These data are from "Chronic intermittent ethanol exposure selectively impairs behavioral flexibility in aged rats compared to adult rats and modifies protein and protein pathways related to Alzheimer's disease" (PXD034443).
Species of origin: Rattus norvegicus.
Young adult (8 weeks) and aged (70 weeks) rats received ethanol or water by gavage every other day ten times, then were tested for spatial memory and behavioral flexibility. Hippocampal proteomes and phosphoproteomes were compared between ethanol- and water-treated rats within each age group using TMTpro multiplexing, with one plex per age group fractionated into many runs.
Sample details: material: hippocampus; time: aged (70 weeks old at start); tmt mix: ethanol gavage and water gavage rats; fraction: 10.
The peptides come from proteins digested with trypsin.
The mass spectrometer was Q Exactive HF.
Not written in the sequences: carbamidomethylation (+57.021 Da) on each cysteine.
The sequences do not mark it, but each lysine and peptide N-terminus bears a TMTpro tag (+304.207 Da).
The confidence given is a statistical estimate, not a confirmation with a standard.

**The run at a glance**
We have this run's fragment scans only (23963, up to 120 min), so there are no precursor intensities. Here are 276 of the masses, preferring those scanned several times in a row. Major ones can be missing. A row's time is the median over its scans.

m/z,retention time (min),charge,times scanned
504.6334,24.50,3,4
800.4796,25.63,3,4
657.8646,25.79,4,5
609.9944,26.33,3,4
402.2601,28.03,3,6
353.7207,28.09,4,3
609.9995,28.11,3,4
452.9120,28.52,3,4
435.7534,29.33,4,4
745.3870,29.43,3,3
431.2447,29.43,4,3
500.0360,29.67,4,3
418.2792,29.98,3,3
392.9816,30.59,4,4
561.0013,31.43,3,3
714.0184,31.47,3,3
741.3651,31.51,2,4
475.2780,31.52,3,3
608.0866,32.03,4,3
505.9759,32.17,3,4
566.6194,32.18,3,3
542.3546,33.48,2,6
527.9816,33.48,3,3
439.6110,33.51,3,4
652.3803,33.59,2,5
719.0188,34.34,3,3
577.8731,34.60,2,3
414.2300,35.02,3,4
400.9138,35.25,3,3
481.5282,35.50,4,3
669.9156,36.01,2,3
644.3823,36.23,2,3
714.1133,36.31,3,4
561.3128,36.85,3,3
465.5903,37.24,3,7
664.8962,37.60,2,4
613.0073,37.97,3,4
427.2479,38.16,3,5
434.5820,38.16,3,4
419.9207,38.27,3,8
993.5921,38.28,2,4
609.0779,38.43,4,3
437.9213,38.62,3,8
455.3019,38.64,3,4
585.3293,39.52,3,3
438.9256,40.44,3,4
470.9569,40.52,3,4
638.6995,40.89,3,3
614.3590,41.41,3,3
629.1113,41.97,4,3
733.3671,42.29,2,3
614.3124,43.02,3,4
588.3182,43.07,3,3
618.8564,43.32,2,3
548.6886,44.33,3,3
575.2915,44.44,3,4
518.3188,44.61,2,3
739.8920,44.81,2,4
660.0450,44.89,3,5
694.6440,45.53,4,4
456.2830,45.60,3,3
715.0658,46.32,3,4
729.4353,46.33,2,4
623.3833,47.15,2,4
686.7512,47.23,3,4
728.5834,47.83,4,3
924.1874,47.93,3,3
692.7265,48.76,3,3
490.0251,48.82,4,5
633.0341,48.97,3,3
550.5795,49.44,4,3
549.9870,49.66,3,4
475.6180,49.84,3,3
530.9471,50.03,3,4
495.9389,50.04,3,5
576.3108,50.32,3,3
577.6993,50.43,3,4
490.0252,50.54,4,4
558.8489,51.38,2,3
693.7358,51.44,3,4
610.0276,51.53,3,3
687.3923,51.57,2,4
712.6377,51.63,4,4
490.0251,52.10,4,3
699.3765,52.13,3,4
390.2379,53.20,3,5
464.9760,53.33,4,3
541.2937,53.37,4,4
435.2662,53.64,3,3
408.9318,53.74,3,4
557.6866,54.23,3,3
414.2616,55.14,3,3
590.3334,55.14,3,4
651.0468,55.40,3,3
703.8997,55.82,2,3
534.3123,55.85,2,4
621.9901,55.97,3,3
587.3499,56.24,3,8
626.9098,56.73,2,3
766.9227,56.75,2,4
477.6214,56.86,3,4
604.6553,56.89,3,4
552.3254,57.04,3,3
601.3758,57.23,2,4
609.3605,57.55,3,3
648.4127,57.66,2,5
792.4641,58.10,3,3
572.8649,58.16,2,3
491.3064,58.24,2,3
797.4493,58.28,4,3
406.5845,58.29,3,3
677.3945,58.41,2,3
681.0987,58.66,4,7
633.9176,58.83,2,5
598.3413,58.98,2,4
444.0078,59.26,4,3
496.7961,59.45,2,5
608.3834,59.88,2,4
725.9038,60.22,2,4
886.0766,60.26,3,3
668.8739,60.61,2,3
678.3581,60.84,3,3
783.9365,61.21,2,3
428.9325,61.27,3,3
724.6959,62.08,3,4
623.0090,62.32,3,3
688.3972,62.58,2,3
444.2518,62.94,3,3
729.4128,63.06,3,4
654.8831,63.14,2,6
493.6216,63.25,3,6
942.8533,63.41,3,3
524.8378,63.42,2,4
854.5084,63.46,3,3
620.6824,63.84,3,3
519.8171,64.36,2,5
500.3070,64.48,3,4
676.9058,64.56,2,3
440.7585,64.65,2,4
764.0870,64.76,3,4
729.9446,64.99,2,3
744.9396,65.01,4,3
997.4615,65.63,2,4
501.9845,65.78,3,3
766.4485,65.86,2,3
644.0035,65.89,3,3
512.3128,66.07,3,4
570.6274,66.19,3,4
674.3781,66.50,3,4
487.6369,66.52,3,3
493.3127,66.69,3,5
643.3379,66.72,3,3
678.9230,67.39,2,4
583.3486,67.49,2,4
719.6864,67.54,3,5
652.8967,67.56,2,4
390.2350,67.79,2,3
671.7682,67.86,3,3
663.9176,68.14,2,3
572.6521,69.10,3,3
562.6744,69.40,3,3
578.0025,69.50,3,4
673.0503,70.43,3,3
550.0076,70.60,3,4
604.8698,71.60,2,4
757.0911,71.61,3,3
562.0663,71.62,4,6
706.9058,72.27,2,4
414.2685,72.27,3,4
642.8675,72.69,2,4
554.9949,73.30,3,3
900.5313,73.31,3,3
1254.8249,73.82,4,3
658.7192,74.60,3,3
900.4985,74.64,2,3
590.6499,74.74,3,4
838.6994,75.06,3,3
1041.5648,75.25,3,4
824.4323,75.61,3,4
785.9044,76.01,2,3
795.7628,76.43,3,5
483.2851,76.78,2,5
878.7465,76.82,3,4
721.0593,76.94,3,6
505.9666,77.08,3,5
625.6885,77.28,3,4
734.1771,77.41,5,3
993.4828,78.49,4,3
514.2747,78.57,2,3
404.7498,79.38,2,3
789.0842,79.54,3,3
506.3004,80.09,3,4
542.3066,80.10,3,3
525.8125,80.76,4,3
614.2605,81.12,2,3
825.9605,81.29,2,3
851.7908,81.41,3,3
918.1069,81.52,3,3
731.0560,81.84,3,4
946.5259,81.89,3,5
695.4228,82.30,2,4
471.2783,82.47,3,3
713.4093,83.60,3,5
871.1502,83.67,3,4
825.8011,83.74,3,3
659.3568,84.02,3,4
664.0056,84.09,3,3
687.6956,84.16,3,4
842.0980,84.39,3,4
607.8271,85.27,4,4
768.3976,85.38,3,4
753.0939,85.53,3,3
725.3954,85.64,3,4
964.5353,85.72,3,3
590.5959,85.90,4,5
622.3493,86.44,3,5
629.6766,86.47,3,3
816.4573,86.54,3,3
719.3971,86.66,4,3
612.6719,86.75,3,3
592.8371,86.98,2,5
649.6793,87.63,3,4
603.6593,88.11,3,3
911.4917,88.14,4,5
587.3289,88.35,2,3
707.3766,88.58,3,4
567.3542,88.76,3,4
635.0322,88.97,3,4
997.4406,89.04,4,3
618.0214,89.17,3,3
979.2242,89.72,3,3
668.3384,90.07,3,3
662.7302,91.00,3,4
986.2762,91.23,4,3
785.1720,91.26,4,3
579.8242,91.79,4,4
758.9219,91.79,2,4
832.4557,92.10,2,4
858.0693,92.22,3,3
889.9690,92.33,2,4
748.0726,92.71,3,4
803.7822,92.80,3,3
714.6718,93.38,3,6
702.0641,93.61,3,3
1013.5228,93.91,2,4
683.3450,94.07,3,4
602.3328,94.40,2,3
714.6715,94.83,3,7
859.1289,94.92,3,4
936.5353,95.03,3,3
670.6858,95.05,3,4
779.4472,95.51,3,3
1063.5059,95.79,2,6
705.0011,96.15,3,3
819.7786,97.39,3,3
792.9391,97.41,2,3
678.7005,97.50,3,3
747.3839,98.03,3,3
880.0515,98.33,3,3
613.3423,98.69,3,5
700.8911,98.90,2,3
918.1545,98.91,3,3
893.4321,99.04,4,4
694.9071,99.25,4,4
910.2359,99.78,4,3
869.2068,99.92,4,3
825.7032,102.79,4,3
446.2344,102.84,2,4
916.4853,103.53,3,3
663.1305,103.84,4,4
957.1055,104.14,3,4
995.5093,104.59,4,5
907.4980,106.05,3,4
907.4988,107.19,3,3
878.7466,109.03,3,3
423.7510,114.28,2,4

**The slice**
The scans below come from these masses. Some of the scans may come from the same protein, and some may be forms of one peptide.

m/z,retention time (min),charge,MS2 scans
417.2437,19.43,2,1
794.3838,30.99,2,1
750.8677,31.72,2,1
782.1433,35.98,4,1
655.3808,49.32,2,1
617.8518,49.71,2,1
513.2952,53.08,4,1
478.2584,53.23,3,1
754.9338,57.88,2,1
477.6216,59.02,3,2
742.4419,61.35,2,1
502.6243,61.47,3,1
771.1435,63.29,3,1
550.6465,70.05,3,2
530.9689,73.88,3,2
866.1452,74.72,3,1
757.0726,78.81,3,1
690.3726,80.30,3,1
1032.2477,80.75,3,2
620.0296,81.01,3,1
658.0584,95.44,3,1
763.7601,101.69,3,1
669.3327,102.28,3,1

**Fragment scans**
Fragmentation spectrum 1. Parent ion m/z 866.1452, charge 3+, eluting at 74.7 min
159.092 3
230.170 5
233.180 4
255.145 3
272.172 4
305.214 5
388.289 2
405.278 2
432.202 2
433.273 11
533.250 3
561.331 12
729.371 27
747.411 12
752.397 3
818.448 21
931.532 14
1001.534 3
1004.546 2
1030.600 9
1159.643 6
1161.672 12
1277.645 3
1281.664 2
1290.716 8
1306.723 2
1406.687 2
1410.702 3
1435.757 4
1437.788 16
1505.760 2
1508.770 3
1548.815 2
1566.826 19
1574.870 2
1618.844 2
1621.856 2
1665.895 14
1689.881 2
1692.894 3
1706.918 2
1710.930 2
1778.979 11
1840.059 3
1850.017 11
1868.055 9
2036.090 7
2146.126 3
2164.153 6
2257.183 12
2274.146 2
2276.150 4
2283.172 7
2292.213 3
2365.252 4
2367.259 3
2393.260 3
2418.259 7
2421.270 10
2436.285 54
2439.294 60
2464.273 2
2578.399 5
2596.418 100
Annotated peaks: 272.172 is y2; 432.202 is y3; 533.250 is y4; 729.371 is y6; 1161.672 is y7; 1290.716 is y8; 1437.788 is y9; 1566.826 is y10; 1665.895 is y11; 1778.979 is y12; 1850.017 is y13; 2036.090 is y14; 2164.153 is y15; 433.273 is b1; 561.331 is b2; 747.411 is b3; 818.448 is b4; 931.532 is b5; 1030.600 is b6; 1159.643 is b7; 1435.757 is b9; 1868.055 is b10; 255.145 is y2-NH3; 1548.815 is y10-H2O; 2146.126 is y15-H2O; 405.278 is a1; 1840.059 is a10; 2596.418 is prec; 159.092 is Imm-W; 305.214 is cleaved tag
Candidates, best first:
#1 QQWALVEFEKPVTCPR (99%)

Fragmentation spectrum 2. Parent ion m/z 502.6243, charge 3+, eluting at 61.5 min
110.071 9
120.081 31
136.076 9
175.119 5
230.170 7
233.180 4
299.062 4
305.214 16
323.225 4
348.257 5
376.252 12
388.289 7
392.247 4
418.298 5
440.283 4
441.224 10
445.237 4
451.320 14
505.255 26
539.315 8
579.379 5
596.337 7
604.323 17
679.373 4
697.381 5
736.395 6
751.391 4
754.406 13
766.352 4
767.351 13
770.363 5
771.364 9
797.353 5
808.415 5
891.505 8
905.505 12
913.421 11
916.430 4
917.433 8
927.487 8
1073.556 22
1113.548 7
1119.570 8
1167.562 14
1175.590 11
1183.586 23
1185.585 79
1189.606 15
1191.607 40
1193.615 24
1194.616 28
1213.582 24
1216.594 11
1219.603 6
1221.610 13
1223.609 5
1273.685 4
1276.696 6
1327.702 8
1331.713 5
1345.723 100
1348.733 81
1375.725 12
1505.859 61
Annotated peaks: nothing assigned
Candidates, best first: unassigned

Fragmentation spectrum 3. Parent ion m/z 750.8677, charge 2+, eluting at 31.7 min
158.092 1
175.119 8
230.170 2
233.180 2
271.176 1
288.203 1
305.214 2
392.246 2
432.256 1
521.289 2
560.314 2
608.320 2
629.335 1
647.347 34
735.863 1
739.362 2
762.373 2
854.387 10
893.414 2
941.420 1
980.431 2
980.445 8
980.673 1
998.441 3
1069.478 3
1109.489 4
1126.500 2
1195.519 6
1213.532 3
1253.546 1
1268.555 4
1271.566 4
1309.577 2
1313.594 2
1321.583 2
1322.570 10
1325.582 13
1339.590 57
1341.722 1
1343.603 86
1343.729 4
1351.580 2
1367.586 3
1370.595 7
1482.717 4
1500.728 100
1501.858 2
Annotated peaks: 175.119 is y1; 288.203 is y2; 432.256 is y4; 560.314 is y6; 647.347 is y7; 762.373 is y8; 893.414 is y9; 980.445 is y10; 1109.489 is y11; 392.246 is b1; 521.289 is b2; 608.320 is b3; 739.362 is b4; 854.387 is b5; 941.420 is b6; 998.441 is b7; 1069.478 is b8; 1126.500 is b9; 1213.532 is b10; 158.092 is y1-NH3; 271.176 is y2-NH3; 629.335 is y7-H2O; 980.431 is b7-H2O; 1195.519 is b10-H2O; 1500.728 is prec; 305.214 is cleaved tag
Candidates, best first:
#1 SESMDSGAGSIR (99%)

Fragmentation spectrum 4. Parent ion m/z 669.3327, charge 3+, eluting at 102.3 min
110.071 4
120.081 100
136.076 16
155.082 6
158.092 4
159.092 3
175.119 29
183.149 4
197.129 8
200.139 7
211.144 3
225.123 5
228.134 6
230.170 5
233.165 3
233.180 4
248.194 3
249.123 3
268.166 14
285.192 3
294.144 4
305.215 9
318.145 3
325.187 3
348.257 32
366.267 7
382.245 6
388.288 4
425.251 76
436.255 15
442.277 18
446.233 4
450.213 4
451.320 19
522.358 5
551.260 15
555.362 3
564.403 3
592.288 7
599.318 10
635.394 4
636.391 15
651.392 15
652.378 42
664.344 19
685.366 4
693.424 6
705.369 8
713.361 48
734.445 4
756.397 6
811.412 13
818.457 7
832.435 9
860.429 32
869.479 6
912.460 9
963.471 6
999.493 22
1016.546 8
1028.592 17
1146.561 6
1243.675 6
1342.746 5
Annotated peaks: 175.119 is y1; 450.213 is y4; 551.260 is y5; 664.344 is y6; 811.412 is y7; 912.460 is y8; 999.493 is y9; 1146.561 is y10; 436.255 is b1; 599.318 is b2; 713.361 is b3; 860.429 is b4; 158.092 is y1-NH3; 685.366 is a3; 832.435 is a4; 249.123 is internal TF; 120.081 is Imm-F; 136.076 is Imm-Y; 305.215 is cleaved tag
Candidates, best first:
#1 MYNFFSTFITSGMR (99%)

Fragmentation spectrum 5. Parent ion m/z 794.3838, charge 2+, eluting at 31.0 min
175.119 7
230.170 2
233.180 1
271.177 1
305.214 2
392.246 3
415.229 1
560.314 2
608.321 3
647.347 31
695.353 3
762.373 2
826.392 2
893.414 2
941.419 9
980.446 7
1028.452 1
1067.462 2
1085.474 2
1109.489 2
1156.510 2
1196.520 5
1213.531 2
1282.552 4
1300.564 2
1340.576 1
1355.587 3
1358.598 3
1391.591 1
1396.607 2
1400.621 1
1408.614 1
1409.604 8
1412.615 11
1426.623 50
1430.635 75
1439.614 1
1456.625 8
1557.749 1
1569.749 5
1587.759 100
Against scan 3, the neutral mass is about 87.03 Da heavier. Shared peaks include scan 3's b1, y1, y6, y7, y8, y9, y10 and y11. Shifted by that mass: that scan's b2 to 608.321 (b3 here), b3 to 695.353 (b4 here), b4 to 826.392 (b5 here), b5 to 941.419 (b6 here), b6 to 1028.452 (b7 here).
Annotated peaks: 175.119 is y1; 560.314 is y6; 647.347 is y7; 762.373 is y8; 893.414 is y9; 980.446 is y10; 1109.489 is y11; 1196.520 is y12; 392.246 is b1; 608.321 is b3; 695.353 is b4; 826.392 is b5; 941.419 is b6; 1028.452 is b7; 1085.474 is b8; 1156.510 is b9; 1213.531 is b10; 1300.564 is b11; 271.177 is y2-NH3; 415.229 is y4-NH3; 1067.462 is b8-H2O; 1282.552 is b11-H2O; 1587.759 is prec; 305.214 is cleaved tag
Candidates, best first:
#1 SSESMDSGAGSIR (99%)

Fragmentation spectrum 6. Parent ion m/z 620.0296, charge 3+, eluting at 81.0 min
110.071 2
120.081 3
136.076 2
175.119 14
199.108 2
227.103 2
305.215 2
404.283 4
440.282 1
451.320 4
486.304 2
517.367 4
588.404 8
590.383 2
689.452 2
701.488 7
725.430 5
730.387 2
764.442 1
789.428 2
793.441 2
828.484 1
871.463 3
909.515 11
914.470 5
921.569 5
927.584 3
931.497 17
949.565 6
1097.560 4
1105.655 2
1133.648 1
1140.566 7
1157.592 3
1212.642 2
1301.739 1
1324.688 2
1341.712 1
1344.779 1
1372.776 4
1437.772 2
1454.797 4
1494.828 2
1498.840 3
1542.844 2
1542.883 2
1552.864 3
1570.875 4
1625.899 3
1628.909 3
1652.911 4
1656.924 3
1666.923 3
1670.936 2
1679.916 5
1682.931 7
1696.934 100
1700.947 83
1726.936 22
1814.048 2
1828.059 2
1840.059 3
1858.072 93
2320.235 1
Annotated peaks: 175.119 is y1; 486.304 is y4; 725.430 is y7; 909.515 is y9; 1157.592 is y11; 1341.712 is y13; 1454.797 is y14; 404.283 is b1; 517.367 is b2; 588.404 is b3; 701.488 is b4; 949.565 is b6; 1133.648 is b8; 1301.739 is b10; 1372.776 is b11; 1570.875 is b13; 1140.566 is y11-NH3; 1324.688 is y13-NH3; 1437.772 is y14-NH3; 1552.864 is b13-H2O; 921.569 is a6; 1105.655 is a8; 1344.779 is a11; 1542.883 is a13; 1858.072 is prec; 305.215 is cleaved tag
Candidates, best first:
#1 VLALPEPSPAAPTLR + a sodium ion in place of a proton (+21.982 Da) (site open) (90%)

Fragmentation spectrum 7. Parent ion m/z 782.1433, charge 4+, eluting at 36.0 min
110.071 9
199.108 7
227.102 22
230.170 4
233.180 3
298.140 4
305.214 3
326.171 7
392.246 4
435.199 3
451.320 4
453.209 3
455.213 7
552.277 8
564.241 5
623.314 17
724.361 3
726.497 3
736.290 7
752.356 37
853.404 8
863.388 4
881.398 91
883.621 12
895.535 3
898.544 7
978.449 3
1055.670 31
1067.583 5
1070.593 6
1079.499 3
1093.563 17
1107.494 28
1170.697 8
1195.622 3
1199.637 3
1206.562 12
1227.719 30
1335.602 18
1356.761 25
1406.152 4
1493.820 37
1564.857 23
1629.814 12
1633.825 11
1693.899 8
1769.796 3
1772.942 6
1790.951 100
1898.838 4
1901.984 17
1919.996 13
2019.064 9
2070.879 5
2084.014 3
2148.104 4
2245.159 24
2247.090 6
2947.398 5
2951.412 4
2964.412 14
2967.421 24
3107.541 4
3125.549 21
Annotated peaks: 451.320 is y1; 883.621 is y2; 1055.670 is y4; 1170.697 is y5; 1227.719 is y6; 1356.761 is y7; 1493.820 is y8; 1564.857 is y9; 1693.899 is y10; 1790.951 is y11; 1919.996 is y12; 2019.064 is y13; 2148.104 is y14; 2245.159 is y15; 392.246 is b1; 552.277 is b2; 623.314 is b3; 752.356 is b4; 881.398 is b5; 978.449 is b6; 1107.494 is b7; 1206.562 is b8; 1335.602 is b9; 1769.796 is b13; 1898.838 is b14; 2070.879 is b16; 1772.942 is y11-H2O; 1901.984 is y12-H2O; 863.388 is b5-H2O; 724.361 is a4; 853.404 is a5; 1079.499 is a7; 3125.549 is prec; 199.108 is internal EP-CO; 227.102 is internal EP; 298.140 is internal PEA; 326.171 is internal PEV; 435.199 is internal PEAH; 455.213 is internal EPEV; 564.241 is internal PEAHE; 110.071 is Imm-H; 305.214 is cleaved tag
Candidates, best first:
#1 SCAEEPEVEPEAHEGDGDKK (99%)

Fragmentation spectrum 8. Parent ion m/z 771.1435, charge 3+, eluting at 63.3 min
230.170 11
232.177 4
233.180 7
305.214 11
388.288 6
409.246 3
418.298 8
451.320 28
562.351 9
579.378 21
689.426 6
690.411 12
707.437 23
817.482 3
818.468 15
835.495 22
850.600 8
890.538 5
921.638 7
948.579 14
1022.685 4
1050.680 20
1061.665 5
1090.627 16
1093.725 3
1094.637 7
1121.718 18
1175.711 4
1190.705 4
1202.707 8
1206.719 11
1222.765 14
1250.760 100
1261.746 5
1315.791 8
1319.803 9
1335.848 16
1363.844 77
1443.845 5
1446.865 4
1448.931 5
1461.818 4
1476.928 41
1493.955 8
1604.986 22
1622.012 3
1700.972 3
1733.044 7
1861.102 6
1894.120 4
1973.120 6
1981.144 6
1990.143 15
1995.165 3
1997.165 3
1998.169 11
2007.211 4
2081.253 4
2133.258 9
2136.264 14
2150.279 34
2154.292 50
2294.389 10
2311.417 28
Annotated peaks: 451.320 is y1; 579.378 is y2; 707.437 is y3; 835.495 is y4; 948.579 is y5; 1061.665 is y6; 1190.705 is y7; 1261.746 is y8; 1461.818 is y10; 1894.120 is y11; 418.298 is b1; 850.600 is b2; 921.638 is b3; 1050.680 is b4; 1121.718 is b5; 1250.760 is b6; 1363.844 is b7; 1476.928 is b8; 1604.986 is b9; 1733.044 is b10; 1861.102 is b11; 562.351 is y2-NH3; 689.426 is y3-H2O; 690.411 is y3-NH3; 817.482 is y4-H2O; 818.468 is y4-NH3; 1022.685 is a4; 1093.725 is a5; 1222.765 is a6; 1335.848 is a7; 1448.931 is a8; 2311.417 is prec; 305.214 is cleaved tag
Candidates, best first:
#1 LKAEAELLQQQK (99%)

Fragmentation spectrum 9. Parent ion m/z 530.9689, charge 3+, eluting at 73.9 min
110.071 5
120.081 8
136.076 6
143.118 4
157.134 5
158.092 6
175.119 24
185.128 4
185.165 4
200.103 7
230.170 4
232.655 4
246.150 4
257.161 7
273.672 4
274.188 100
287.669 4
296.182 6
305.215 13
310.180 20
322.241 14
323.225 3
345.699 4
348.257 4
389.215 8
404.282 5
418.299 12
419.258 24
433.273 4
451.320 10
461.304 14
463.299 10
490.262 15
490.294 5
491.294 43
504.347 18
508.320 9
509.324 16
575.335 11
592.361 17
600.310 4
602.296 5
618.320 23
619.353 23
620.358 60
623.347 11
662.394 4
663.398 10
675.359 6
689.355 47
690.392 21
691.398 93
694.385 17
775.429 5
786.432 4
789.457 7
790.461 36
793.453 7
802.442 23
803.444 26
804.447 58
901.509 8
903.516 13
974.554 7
Annotated peaks: 175.119 is y1; 274.188 is y2; 389.215 is y3; 490.262 is y4; 618.320 is y5; 689.355 is y6; 802.442 is y7; 901.509 is y8; 491.294 is b1; 619.353 is b2; 690.392 is b3; 789.457 is b4; 158.092 is y1-NH3; 257.161 is y2-NH3; 600.310 is y5-H2O; 463.299 is a1; 662.394 is a3; 305.215 is cleaved tag
Candidates, best first:
#1 WQAVLAQTDVR (99%)

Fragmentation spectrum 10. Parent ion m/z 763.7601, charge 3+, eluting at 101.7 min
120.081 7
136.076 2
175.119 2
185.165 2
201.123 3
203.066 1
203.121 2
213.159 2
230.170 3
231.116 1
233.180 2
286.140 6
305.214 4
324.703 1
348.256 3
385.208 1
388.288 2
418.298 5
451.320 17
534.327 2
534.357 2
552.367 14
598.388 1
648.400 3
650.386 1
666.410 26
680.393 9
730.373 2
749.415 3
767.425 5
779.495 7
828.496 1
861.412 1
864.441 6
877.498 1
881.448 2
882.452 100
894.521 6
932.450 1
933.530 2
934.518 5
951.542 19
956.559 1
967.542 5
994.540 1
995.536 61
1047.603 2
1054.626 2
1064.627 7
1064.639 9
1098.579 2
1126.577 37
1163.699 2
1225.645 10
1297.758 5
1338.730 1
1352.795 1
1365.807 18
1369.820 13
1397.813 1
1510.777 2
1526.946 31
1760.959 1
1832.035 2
Annotated peaks: 451.320 is y1; 552.367 is y2; 666.410 is y3; 779.495 is y4; 894.521 is y5; 951.542 is y6; 1064.627 is y7; 1163.699 is y8; 418.298 is b1; 680.393 is b3; 767.425 is b4; 882.452 is b5; 995.536 is b6; 1126.577 is b7; 1225.645 is b8; 1338.730 is b9; 1510.777 is b11; 534.357 is y2-H2O; 648.400 is y3-H2O; 324.703 is y3-H2O++; 877.498 is y5-NH3; 933.530 is y6-H2O; 934.518 is y6-NH3; 1047.603 is y7-NH3; 749.415 is b4-H2O; 864.441 is b5-H2O; 967.542 is a6; 1098.579 is a7; 185.165 is internal VL-CO; 203.066 is internal SD; 203.121 is internal MV-CO; 213.159 is internal VL; 231.116 is internal MV; 286.140 is internal LGD; 385.208 is internal VLGD; 120.081 is Imm-F; 305.214 is cleaved tag
Candidates, best first:
#1 IDFSDIMVLGDINTK (99%)

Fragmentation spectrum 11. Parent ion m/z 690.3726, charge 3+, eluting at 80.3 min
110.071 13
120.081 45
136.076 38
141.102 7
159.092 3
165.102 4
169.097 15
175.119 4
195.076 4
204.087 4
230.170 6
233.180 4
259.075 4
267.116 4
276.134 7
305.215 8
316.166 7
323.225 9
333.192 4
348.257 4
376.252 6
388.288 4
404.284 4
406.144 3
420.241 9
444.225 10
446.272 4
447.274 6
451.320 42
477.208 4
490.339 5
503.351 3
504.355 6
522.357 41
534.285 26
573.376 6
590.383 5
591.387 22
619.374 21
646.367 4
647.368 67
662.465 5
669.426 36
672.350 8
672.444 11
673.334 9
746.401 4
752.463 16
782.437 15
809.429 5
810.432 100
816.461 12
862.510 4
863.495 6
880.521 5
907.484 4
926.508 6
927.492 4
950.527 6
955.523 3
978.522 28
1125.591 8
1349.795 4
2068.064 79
Annotated peaks: 451.320 is y1; 522.357 is y2; 669.426 is y3; 816.461 is y4; 420.241 is b1; 534.285 is b2; 647.368 is b3; 810.432 is b4; 907.484 is b5; 978.522 is b6; 1125.591 is b7; 752.463 is y4-CH4SO; 880.521 is y5-CH4SO; 927.492 is y5-NH3; 619.374 is a3; 782.437 is a4; 950.527 is a6; 141.102 is internal PA-CO; 169.097 is internal PA; 276.134 is internal FQ; 316.166 is internal PAF; 444.225 is internal PAFQ; 120.081 is Imm-F; 136.076 is Imm-Y; 305.215 is cleaved tag
Candidates, best first:
#1 DNIYPAFQM(ox)FAK (99%)

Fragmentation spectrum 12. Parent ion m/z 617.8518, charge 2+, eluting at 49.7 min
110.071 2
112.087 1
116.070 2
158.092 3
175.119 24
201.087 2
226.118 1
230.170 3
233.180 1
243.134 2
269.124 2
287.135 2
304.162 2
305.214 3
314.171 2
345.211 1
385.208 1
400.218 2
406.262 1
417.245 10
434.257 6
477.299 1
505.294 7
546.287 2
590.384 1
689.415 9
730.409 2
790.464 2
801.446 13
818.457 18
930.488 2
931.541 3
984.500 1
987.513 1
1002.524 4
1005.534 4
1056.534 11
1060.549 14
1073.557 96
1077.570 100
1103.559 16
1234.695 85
Annotated peaks: 175.119 is y1; 304.162 is y2; 417.245 is y3; 546.287 is y4; 730.409 is y6; 801.446 is y7; 434.257 is b1; 505.294 is b2; 689.415 is b4; 818.457 is b5; 931.541 is b6; 158.092 is y1-NH3; 287.135 is y2-NH3; 400.218 is y3-NH3; 406.262 is a1; 477.299 is a2; 590.384 is a3; 790.464 is a5; 1234.695 is prec; 314.171 is internal IAE; 385.208 is internal AIAE; 112.087 is Imm-R-NH3; 305.214 is cleaved tag
Candidates, best first:
#1 EAIAELER (99%)

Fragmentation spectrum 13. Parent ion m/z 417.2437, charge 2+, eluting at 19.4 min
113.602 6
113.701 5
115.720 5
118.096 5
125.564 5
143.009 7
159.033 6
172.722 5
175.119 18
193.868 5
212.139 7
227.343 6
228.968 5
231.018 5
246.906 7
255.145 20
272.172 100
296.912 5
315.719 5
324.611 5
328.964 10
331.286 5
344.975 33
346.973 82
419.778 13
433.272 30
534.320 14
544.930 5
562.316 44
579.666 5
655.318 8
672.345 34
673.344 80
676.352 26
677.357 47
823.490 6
Annotated peaks: nothing assigned
Candidates, best first: none found

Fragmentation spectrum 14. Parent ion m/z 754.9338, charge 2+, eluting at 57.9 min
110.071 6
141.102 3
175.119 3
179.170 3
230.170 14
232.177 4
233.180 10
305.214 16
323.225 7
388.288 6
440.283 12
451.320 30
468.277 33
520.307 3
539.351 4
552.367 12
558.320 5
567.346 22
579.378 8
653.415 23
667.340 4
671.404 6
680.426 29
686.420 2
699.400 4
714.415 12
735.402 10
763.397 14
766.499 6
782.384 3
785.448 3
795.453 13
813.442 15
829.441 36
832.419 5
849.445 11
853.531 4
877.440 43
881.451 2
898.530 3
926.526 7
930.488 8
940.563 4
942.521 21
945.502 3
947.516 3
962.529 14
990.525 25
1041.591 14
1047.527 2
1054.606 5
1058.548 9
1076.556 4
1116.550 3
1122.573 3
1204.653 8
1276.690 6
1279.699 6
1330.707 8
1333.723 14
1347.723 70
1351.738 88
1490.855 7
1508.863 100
Annotated peaks: 451.320 is y1; 579.378 is y2; 680.426 is y3; 795.453 is y4; 942.521 is y5; 1041.591 is y6; 468.277 is b1; 567.346 is b2; 714.415 is b3; 829.441 is b4; 930.488 is b5; 1058.548 is b6; 440.283 is a1; 539.351 is a2; 686.420 is a3; 1508.863 is prec; 305.214 is cleaved tag
Candidates, best first:
#1 YVFDTQK (99%)

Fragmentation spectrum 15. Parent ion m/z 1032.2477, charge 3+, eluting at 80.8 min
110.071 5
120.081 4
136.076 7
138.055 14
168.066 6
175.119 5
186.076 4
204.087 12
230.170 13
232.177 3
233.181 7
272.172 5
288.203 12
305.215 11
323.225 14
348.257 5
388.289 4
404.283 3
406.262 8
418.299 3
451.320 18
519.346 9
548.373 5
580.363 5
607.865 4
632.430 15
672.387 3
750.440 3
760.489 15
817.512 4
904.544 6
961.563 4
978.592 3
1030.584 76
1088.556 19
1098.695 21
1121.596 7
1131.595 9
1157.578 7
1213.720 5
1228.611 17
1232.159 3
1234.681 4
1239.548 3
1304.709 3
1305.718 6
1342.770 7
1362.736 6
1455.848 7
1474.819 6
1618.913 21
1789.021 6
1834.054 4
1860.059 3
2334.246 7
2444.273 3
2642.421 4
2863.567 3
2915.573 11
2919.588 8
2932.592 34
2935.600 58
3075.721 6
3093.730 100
Annotated peaks: 451.320 is y1; 580.363 is y2; 607.865 is y5++; 672.387 is y6++; 1232.159 is y17++; 406.262 is b1; 519.346 is b2; 632.430 is b3; 760.489 is b4; 817.512 is b5; 904.544 is b6; 961.563 is b7; 1121.596 is b8; 1234.681 is b9; 1305.718 is b10; 1362.736 is b11; 136.076 is Imm-Y; 305.215 is cleaved tag
Candidates, best first:
#1 TLLQGSGCLAGIYLEDSKEK (99%)

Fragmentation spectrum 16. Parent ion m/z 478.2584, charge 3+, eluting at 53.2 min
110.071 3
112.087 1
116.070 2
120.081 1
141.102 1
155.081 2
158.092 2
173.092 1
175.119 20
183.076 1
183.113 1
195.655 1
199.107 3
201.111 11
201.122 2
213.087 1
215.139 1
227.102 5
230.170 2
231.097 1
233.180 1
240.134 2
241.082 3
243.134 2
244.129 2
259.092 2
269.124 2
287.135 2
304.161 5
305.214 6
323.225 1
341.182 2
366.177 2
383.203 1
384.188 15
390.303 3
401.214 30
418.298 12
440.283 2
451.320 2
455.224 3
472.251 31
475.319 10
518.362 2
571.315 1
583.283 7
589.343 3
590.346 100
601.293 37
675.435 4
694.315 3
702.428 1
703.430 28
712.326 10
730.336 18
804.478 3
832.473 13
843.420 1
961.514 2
Annotated peaks: 175.119 is y1; 304.161 is y2; 401.214 is y3; 201.111 is y3++; 472.251 is y4; 601.293 is y5; 730.336 is y6; 843.420 is y7; 418.298 is b1; 475.319 is b2; 590.346 is b3; 703.430 is b4; 832.473 is b5; 961.514 is b6; 158.092 is y1-NH3; 287.135 is y2-NH3; 383.203 is y3-H2O; 384.188 is y3-NH3; 455.224 is y4-NH3; 583.283 is y5-H2O; 712.326 is y6-H2O; 390.303 is a1; 675.435 is a4; 804.478 is a5; 199.107 is internal PE-CO; 215.139 is internal LE-CO; 227.102 is internal PE; 231.097 is internal EE-CO; 241.082 is internal EE-H2O; 243.134 is internal LE; 259.092 is internal EE; 112.087 is Imm-R-NH3; 305.214 is cleaved tag
Candidates, best first:
#1 LGDLEEAPER (99%)

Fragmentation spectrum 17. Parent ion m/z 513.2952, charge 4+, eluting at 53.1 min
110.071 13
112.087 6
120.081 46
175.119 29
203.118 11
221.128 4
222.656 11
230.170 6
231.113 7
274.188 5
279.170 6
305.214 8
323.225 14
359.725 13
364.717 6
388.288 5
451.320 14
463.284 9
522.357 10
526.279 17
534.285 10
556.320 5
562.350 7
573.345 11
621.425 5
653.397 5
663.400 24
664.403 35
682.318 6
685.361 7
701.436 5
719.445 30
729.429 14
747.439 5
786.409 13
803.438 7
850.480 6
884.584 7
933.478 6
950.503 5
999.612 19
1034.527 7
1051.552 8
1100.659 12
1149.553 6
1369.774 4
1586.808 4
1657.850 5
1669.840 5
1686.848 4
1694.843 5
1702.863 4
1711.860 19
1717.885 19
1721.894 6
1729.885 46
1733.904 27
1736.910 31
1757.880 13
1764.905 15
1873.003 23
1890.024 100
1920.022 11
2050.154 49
Annotated peaks: 175.119 is y1; 222.656 is y3++; 573.345 is y4; 803.438 is y6; 950.503 is y7; 1051.552 is y8; 526.279 is y8++; 884.584 is b2; 999.612 is b3; 1100.659 is b4; 556.320 is y4-NH3; 685.361 is y5-NH3; 786.409 is y6-NH3; 933.478 is y7-NH3; 1034.527 is y8-NH3; 1149.553 is y9-NH3; 2050.154 is prec; 112.087 is Imm-R-NH3; 120.081 is Imm-F; 305.214 is cleaved tag
Candidates, best first:
#1 FKDTFTEELRR (99%)

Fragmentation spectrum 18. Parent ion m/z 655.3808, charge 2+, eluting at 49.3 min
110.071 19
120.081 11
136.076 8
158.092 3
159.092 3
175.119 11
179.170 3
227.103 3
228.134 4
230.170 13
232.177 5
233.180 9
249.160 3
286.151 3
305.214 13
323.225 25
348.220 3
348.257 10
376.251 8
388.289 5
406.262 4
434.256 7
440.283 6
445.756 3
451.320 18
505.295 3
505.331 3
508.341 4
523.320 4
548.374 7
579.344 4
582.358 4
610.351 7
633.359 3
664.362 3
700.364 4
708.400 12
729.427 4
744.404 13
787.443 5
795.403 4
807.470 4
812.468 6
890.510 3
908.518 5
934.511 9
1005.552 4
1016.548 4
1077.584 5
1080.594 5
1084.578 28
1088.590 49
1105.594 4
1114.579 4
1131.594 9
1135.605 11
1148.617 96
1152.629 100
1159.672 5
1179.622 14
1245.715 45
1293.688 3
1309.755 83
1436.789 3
Annotated peaks: 175.119 is y1; 787.443 is y8; 934.511 is y9; 376.251 is b1; 523.320 is b2; 708.400 is b4; 807.470 is b5; 908.518 is b6; 158.092 is y1-NH3; 286.151 is y3-NH3; 890.510 is b6-H2O; 348.257 is a1; 1309.755 is prec; 120.081 is Imm-F; 305.214 is cleaved tag
Candidates, best first:
#1 AFGQVTVAGR (90%)

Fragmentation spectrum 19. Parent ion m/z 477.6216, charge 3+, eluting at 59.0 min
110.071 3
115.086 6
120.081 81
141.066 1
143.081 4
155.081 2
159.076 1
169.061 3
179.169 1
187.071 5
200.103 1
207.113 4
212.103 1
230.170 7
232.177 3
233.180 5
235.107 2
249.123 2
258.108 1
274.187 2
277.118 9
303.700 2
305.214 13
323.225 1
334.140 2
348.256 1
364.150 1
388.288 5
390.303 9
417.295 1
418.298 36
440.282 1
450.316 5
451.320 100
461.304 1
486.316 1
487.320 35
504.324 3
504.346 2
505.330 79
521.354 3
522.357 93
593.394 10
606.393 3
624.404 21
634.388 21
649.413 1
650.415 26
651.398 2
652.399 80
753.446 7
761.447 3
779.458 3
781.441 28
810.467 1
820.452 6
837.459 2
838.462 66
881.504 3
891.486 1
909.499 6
Annotated peaks: 451.320 is y1; 522.357 is y2; 593.394 is y3; 650.415 is y4; 779.458 is y5; 418.298 is b1; 505.330 is b2; 652.399 is b3; 781.441 is b4; 838.462 is b5; 909.499 is b6; 504.346 is y2-H2O; 761.447 is y5-H2O; 487.320 is b2-H2O; 634.388 is b3-H2O; 820.452 is b5-H2O; 891.486 is b6-H2O; 390.303 is a1; 624.404 is a3; 753.446 is a4; 810.467 is a5; 881.504 is a6; 115.086 is internal AA-CO; 143.081 is internal AA; 159.076 is internal EG-CO; 169.061 is internal EG-H2O; 187.071 is internal EG; 200.103 is internal GAA; 207.113 is internal SF-CO; 235.107 is internal SF; 249.123 is internal FE-CO; 258.108 is internal EGA; 277.118 is internal FE; 334.140 is internal FEG; 364.150 is internal SFE; 120.081 is Imm-F; 305.214 is cleaved tag
Candidates, best first:
#1 LSFEGAAK (99%)

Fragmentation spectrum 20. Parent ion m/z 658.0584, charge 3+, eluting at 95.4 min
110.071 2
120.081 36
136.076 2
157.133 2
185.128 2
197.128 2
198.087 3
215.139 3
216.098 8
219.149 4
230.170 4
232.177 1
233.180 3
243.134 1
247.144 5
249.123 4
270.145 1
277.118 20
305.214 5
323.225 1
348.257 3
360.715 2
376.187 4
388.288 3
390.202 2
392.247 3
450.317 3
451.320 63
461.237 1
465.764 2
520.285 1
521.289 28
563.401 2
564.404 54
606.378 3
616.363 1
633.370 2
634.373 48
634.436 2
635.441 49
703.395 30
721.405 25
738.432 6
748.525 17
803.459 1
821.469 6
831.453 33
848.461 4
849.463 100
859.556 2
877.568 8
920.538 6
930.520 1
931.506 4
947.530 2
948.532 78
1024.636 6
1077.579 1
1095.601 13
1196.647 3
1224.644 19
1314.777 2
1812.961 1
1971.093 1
Annotated peaks: 451.320 is y1; 564.404 is y2; 635.441 is y3; 748.525 is y4; 877.568 is y5; 1024.636 is y6; 392.247 is b1; 521.289 is b2; 634.373 is b3; 721.405 is b4; 849.463 is b5; 948.532 is b6; 1095.601 is b7; 1224.644 is b8; 859.556 is y5-H2O; 616.363 is b3-H2O; 703.395 is b4-H2O; 831.453 is b5-H2O; 930.520 is b6-H2O; 931.506 is b6-NH3; 606.378 is a3; 821.469 is a5; 920.538 is a6; 1196.647 is a8; 157.133 is internal IA-CO; 185.128 is internal IA; 198.087 is internal SQ-H2O; 215.139 is internal EI-CO; 216.098 is internal SQ; 219.149 is internal VF-CO; 243.134 is internal EI; 247.144 is internal VF; 249.123 is internal FE-CO; 277.118 is internal FE; 376.187 is internal VFE; 390.202 is internal FEI; 461.237 is internal FEIA; 120.081 is Imm-F; 305.214 is cleaved tag
Candidates, best first:
#1 SEISQVFEIALK (99%)

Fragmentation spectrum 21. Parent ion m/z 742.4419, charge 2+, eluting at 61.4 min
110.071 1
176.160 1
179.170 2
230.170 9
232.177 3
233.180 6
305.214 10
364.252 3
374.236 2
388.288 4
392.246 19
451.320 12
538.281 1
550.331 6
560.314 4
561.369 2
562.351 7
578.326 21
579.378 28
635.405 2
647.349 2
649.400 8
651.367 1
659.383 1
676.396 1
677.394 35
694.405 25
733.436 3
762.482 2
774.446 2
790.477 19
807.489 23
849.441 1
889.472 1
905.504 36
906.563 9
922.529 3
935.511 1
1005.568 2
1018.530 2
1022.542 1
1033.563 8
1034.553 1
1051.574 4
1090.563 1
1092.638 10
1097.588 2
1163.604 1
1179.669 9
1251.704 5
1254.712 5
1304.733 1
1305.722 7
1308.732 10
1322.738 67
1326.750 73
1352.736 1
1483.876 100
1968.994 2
Annotated peaks: 451.320 is y1; 579.378 is y2; 694.405 is y3; 807.489 is y4; 906.563 is y5; 1092.638 is y6; 392.246 is b1; 578.326 is b2; 677.394 is b3; 790.477 is b4; 905.504 is b5; 1033.563 is b6; 561.369 is y2-H2O; 562.351 is y2-NH3; 676.396 is y3-H2O; 560.314 is b2-H2O; 659.383 is b3-H2O; 364.252 is a1; 550.331 is a2; 649.400 is a3; 762.482 is a4; 1005.568 is a6; 733.436 is prec-H2O++; 1483.876 is prec; 305.214 is cleaved tag
Candidates, best first:
#1 SWVIDQK (99%)

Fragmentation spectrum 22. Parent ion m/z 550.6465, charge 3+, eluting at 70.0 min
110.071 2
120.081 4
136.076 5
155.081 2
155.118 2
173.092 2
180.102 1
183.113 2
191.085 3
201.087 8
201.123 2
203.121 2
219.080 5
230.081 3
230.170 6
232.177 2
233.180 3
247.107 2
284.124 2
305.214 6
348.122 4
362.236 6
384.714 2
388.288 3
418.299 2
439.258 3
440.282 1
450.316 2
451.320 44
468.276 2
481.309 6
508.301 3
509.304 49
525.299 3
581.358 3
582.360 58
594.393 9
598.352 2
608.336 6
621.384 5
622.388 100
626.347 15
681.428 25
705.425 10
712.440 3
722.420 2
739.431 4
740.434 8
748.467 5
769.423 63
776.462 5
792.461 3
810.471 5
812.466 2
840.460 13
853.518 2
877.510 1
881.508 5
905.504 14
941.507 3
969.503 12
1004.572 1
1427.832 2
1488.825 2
Annotated peaks: 451.320 is y1; 582.360 is y2; 681.428 is y3; 810.471 is y4; 881.508 is y5; 362.236 is b1; 509.304 is b2; 622.388 is b3; 769.423 is b4; 840.460 is b5; 969.503 is b6; 792.461 is y4-H2O; 705.425 is b4-CH4SO; 776.462 is b5-CH4SO; 905.504 is b6-CH4SO; 1004.572 is b7-CH4SO; 481.309 is a2; 594.393 is a3; 812.466 is a5; 941.507 is a6; 173.092 is internal AE-CO; 191.085 is internal M(ox)A-CO; 201.087 is internal AE; 219.080 is internal M(ox)A; 348.122 is internal M(ox)AE; 120.081 is Imm-F; 305.214 is cleaved tag
Candidates, best first:
#1 GFIM(ox)AEVMK (99%)

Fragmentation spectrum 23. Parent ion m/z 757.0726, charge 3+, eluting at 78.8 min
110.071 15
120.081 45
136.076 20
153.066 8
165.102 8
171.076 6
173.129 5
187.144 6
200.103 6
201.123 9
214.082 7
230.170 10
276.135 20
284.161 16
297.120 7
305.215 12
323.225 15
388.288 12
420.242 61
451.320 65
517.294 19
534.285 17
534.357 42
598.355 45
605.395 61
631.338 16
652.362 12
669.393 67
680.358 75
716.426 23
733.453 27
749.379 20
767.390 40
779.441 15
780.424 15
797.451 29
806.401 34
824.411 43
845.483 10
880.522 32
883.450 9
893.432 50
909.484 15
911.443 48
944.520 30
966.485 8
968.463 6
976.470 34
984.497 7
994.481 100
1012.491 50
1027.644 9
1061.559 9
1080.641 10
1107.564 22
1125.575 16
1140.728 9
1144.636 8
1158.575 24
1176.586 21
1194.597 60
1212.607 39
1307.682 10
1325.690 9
Annotated peaks: 451.320 is y1; 598.355 is y2; 669.393 is y3; 797.451 is y4; 944.520 is y5; 1144.636 is y7; 420.242 is b1; 517.294 is b2; 680.358 is b3; 767.390 is b4; 824.411 is b5; 911.443 is b6; 1012.491 is b7; 1125.575 is b8; 1212.607 is b9; 1325.690 is b10; 534.357 is y2-CH4SO; 605.395 is y3-CH4SO; 733.453 is y4-CH4SO; 779.441 is y4-H2O; 780.424 is y4-NH3; 880.522 is y5-CH4SO; 1080.641 is y7-CH4SO; 749.379 is b4-H2O; 806.401 is b5-H2O; 893.432 is b6-H2O; 994.481 is b7-H2O; 1107.564 is b8-H2O; 1194.597 is b9-H2O; 1307.682 is b10-H2O; 652.362 is a3; 883.450 is a6; 984.497 is a7; 173.129 is internal IS-CO; 200.103 is internal QA; 201.123 is internal IS; 276.135 is internal FQ; 120.081 is Imm-F; 136.076 is Imm-Y; 305.215 is cleaved tag
Candidates, best first:
#1 DPYSGSTISLFQAM(ox)K (99%)

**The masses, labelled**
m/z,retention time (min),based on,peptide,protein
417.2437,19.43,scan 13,unknown,-
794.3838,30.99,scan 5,SSESMDSGAGSIR,Atp5if1
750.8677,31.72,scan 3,SESMDSGAGSIR,Atp5if1
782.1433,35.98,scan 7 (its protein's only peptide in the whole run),SCAEEPEVEPEAHEGDGDKK,Hdgf (rests on one peptide)
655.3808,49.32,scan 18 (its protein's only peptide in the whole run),AFGQVTVAGR,Lgi4 (rests on one peptide)
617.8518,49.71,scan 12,EAIAELER,Plec
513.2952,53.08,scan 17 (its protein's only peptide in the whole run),FKDTFTEELRR,Ncbp2as2 (rests on one peptide)
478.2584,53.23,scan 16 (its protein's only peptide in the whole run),LGDLEEAPER,Slc20a1 (rests on one peptide)
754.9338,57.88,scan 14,YVFDTQK,Eefsec
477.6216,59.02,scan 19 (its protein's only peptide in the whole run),LSFEGAAK,Cenpv (rests on one peptide)
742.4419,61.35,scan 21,SWVIDQK,Ola1
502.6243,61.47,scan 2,unknown,-
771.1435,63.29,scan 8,LKAEAELLQQQK,Plec
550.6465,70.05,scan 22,GFIM(ox)AEVMK,Ola1
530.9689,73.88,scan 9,WQAVLAQTDVR,Plec
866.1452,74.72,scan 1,QQWALVEFEKPVTCPR,Eefsec
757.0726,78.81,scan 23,DPYSGSTISLFQAM(ox)K,Plec
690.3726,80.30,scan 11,DNIYPAFQM(ox)FAK,Slc12a2
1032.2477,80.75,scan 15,TLLQGSGCLAGIYLEDSKEK,Plec
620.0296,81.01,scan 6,VLALPEPSPAAPTLR with a sodium ion in place of a proton (+21.982 Da) (unlocalised),Plec
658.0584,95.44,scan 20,SEISQVFEIALK,Stau1
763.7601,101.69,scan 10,IDFSDIMVLGDINTK,Slc12a2
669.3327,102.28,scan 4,MYNFFSTFITSGMR,Pltp

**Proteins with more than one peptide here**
- Scans 1 and 14: 2 peptides of Selenocysteine-specific elongation factor (Eefsec, A0A8I6AN39). These scans cover residues 396-411 and 571-577 of its 586 residues.
- Scans 3 and 5: 2 peptides of ATPase inhibitor, mitochondrial (Atp5if1, Q03344). These scans cover residues 29-41 of its 107 residues.
- Scans 6, 8, 9, 12, 15 and 23: 6 peptides of Plectin (Plec, P30427). These scans cover residues 1190-1204, 1328-1338, 2465-2476, 2590-2597, 3489-3508 and 3578-3592 of its 4687 residues.
- Scans 10 and 11: 2 peptides of Solute carrier family 12 member 2 (Slc12a2, E9PTX9). These scans cover residues 623-634 and 1072-1086 of its 1203 residues.
- Scans 21 and 22: 2 peptides of Obg-like ATPase 1 (Ola1, A0JPJ7). These scans cover residues 191-197 and 341-349 of its 396 residues.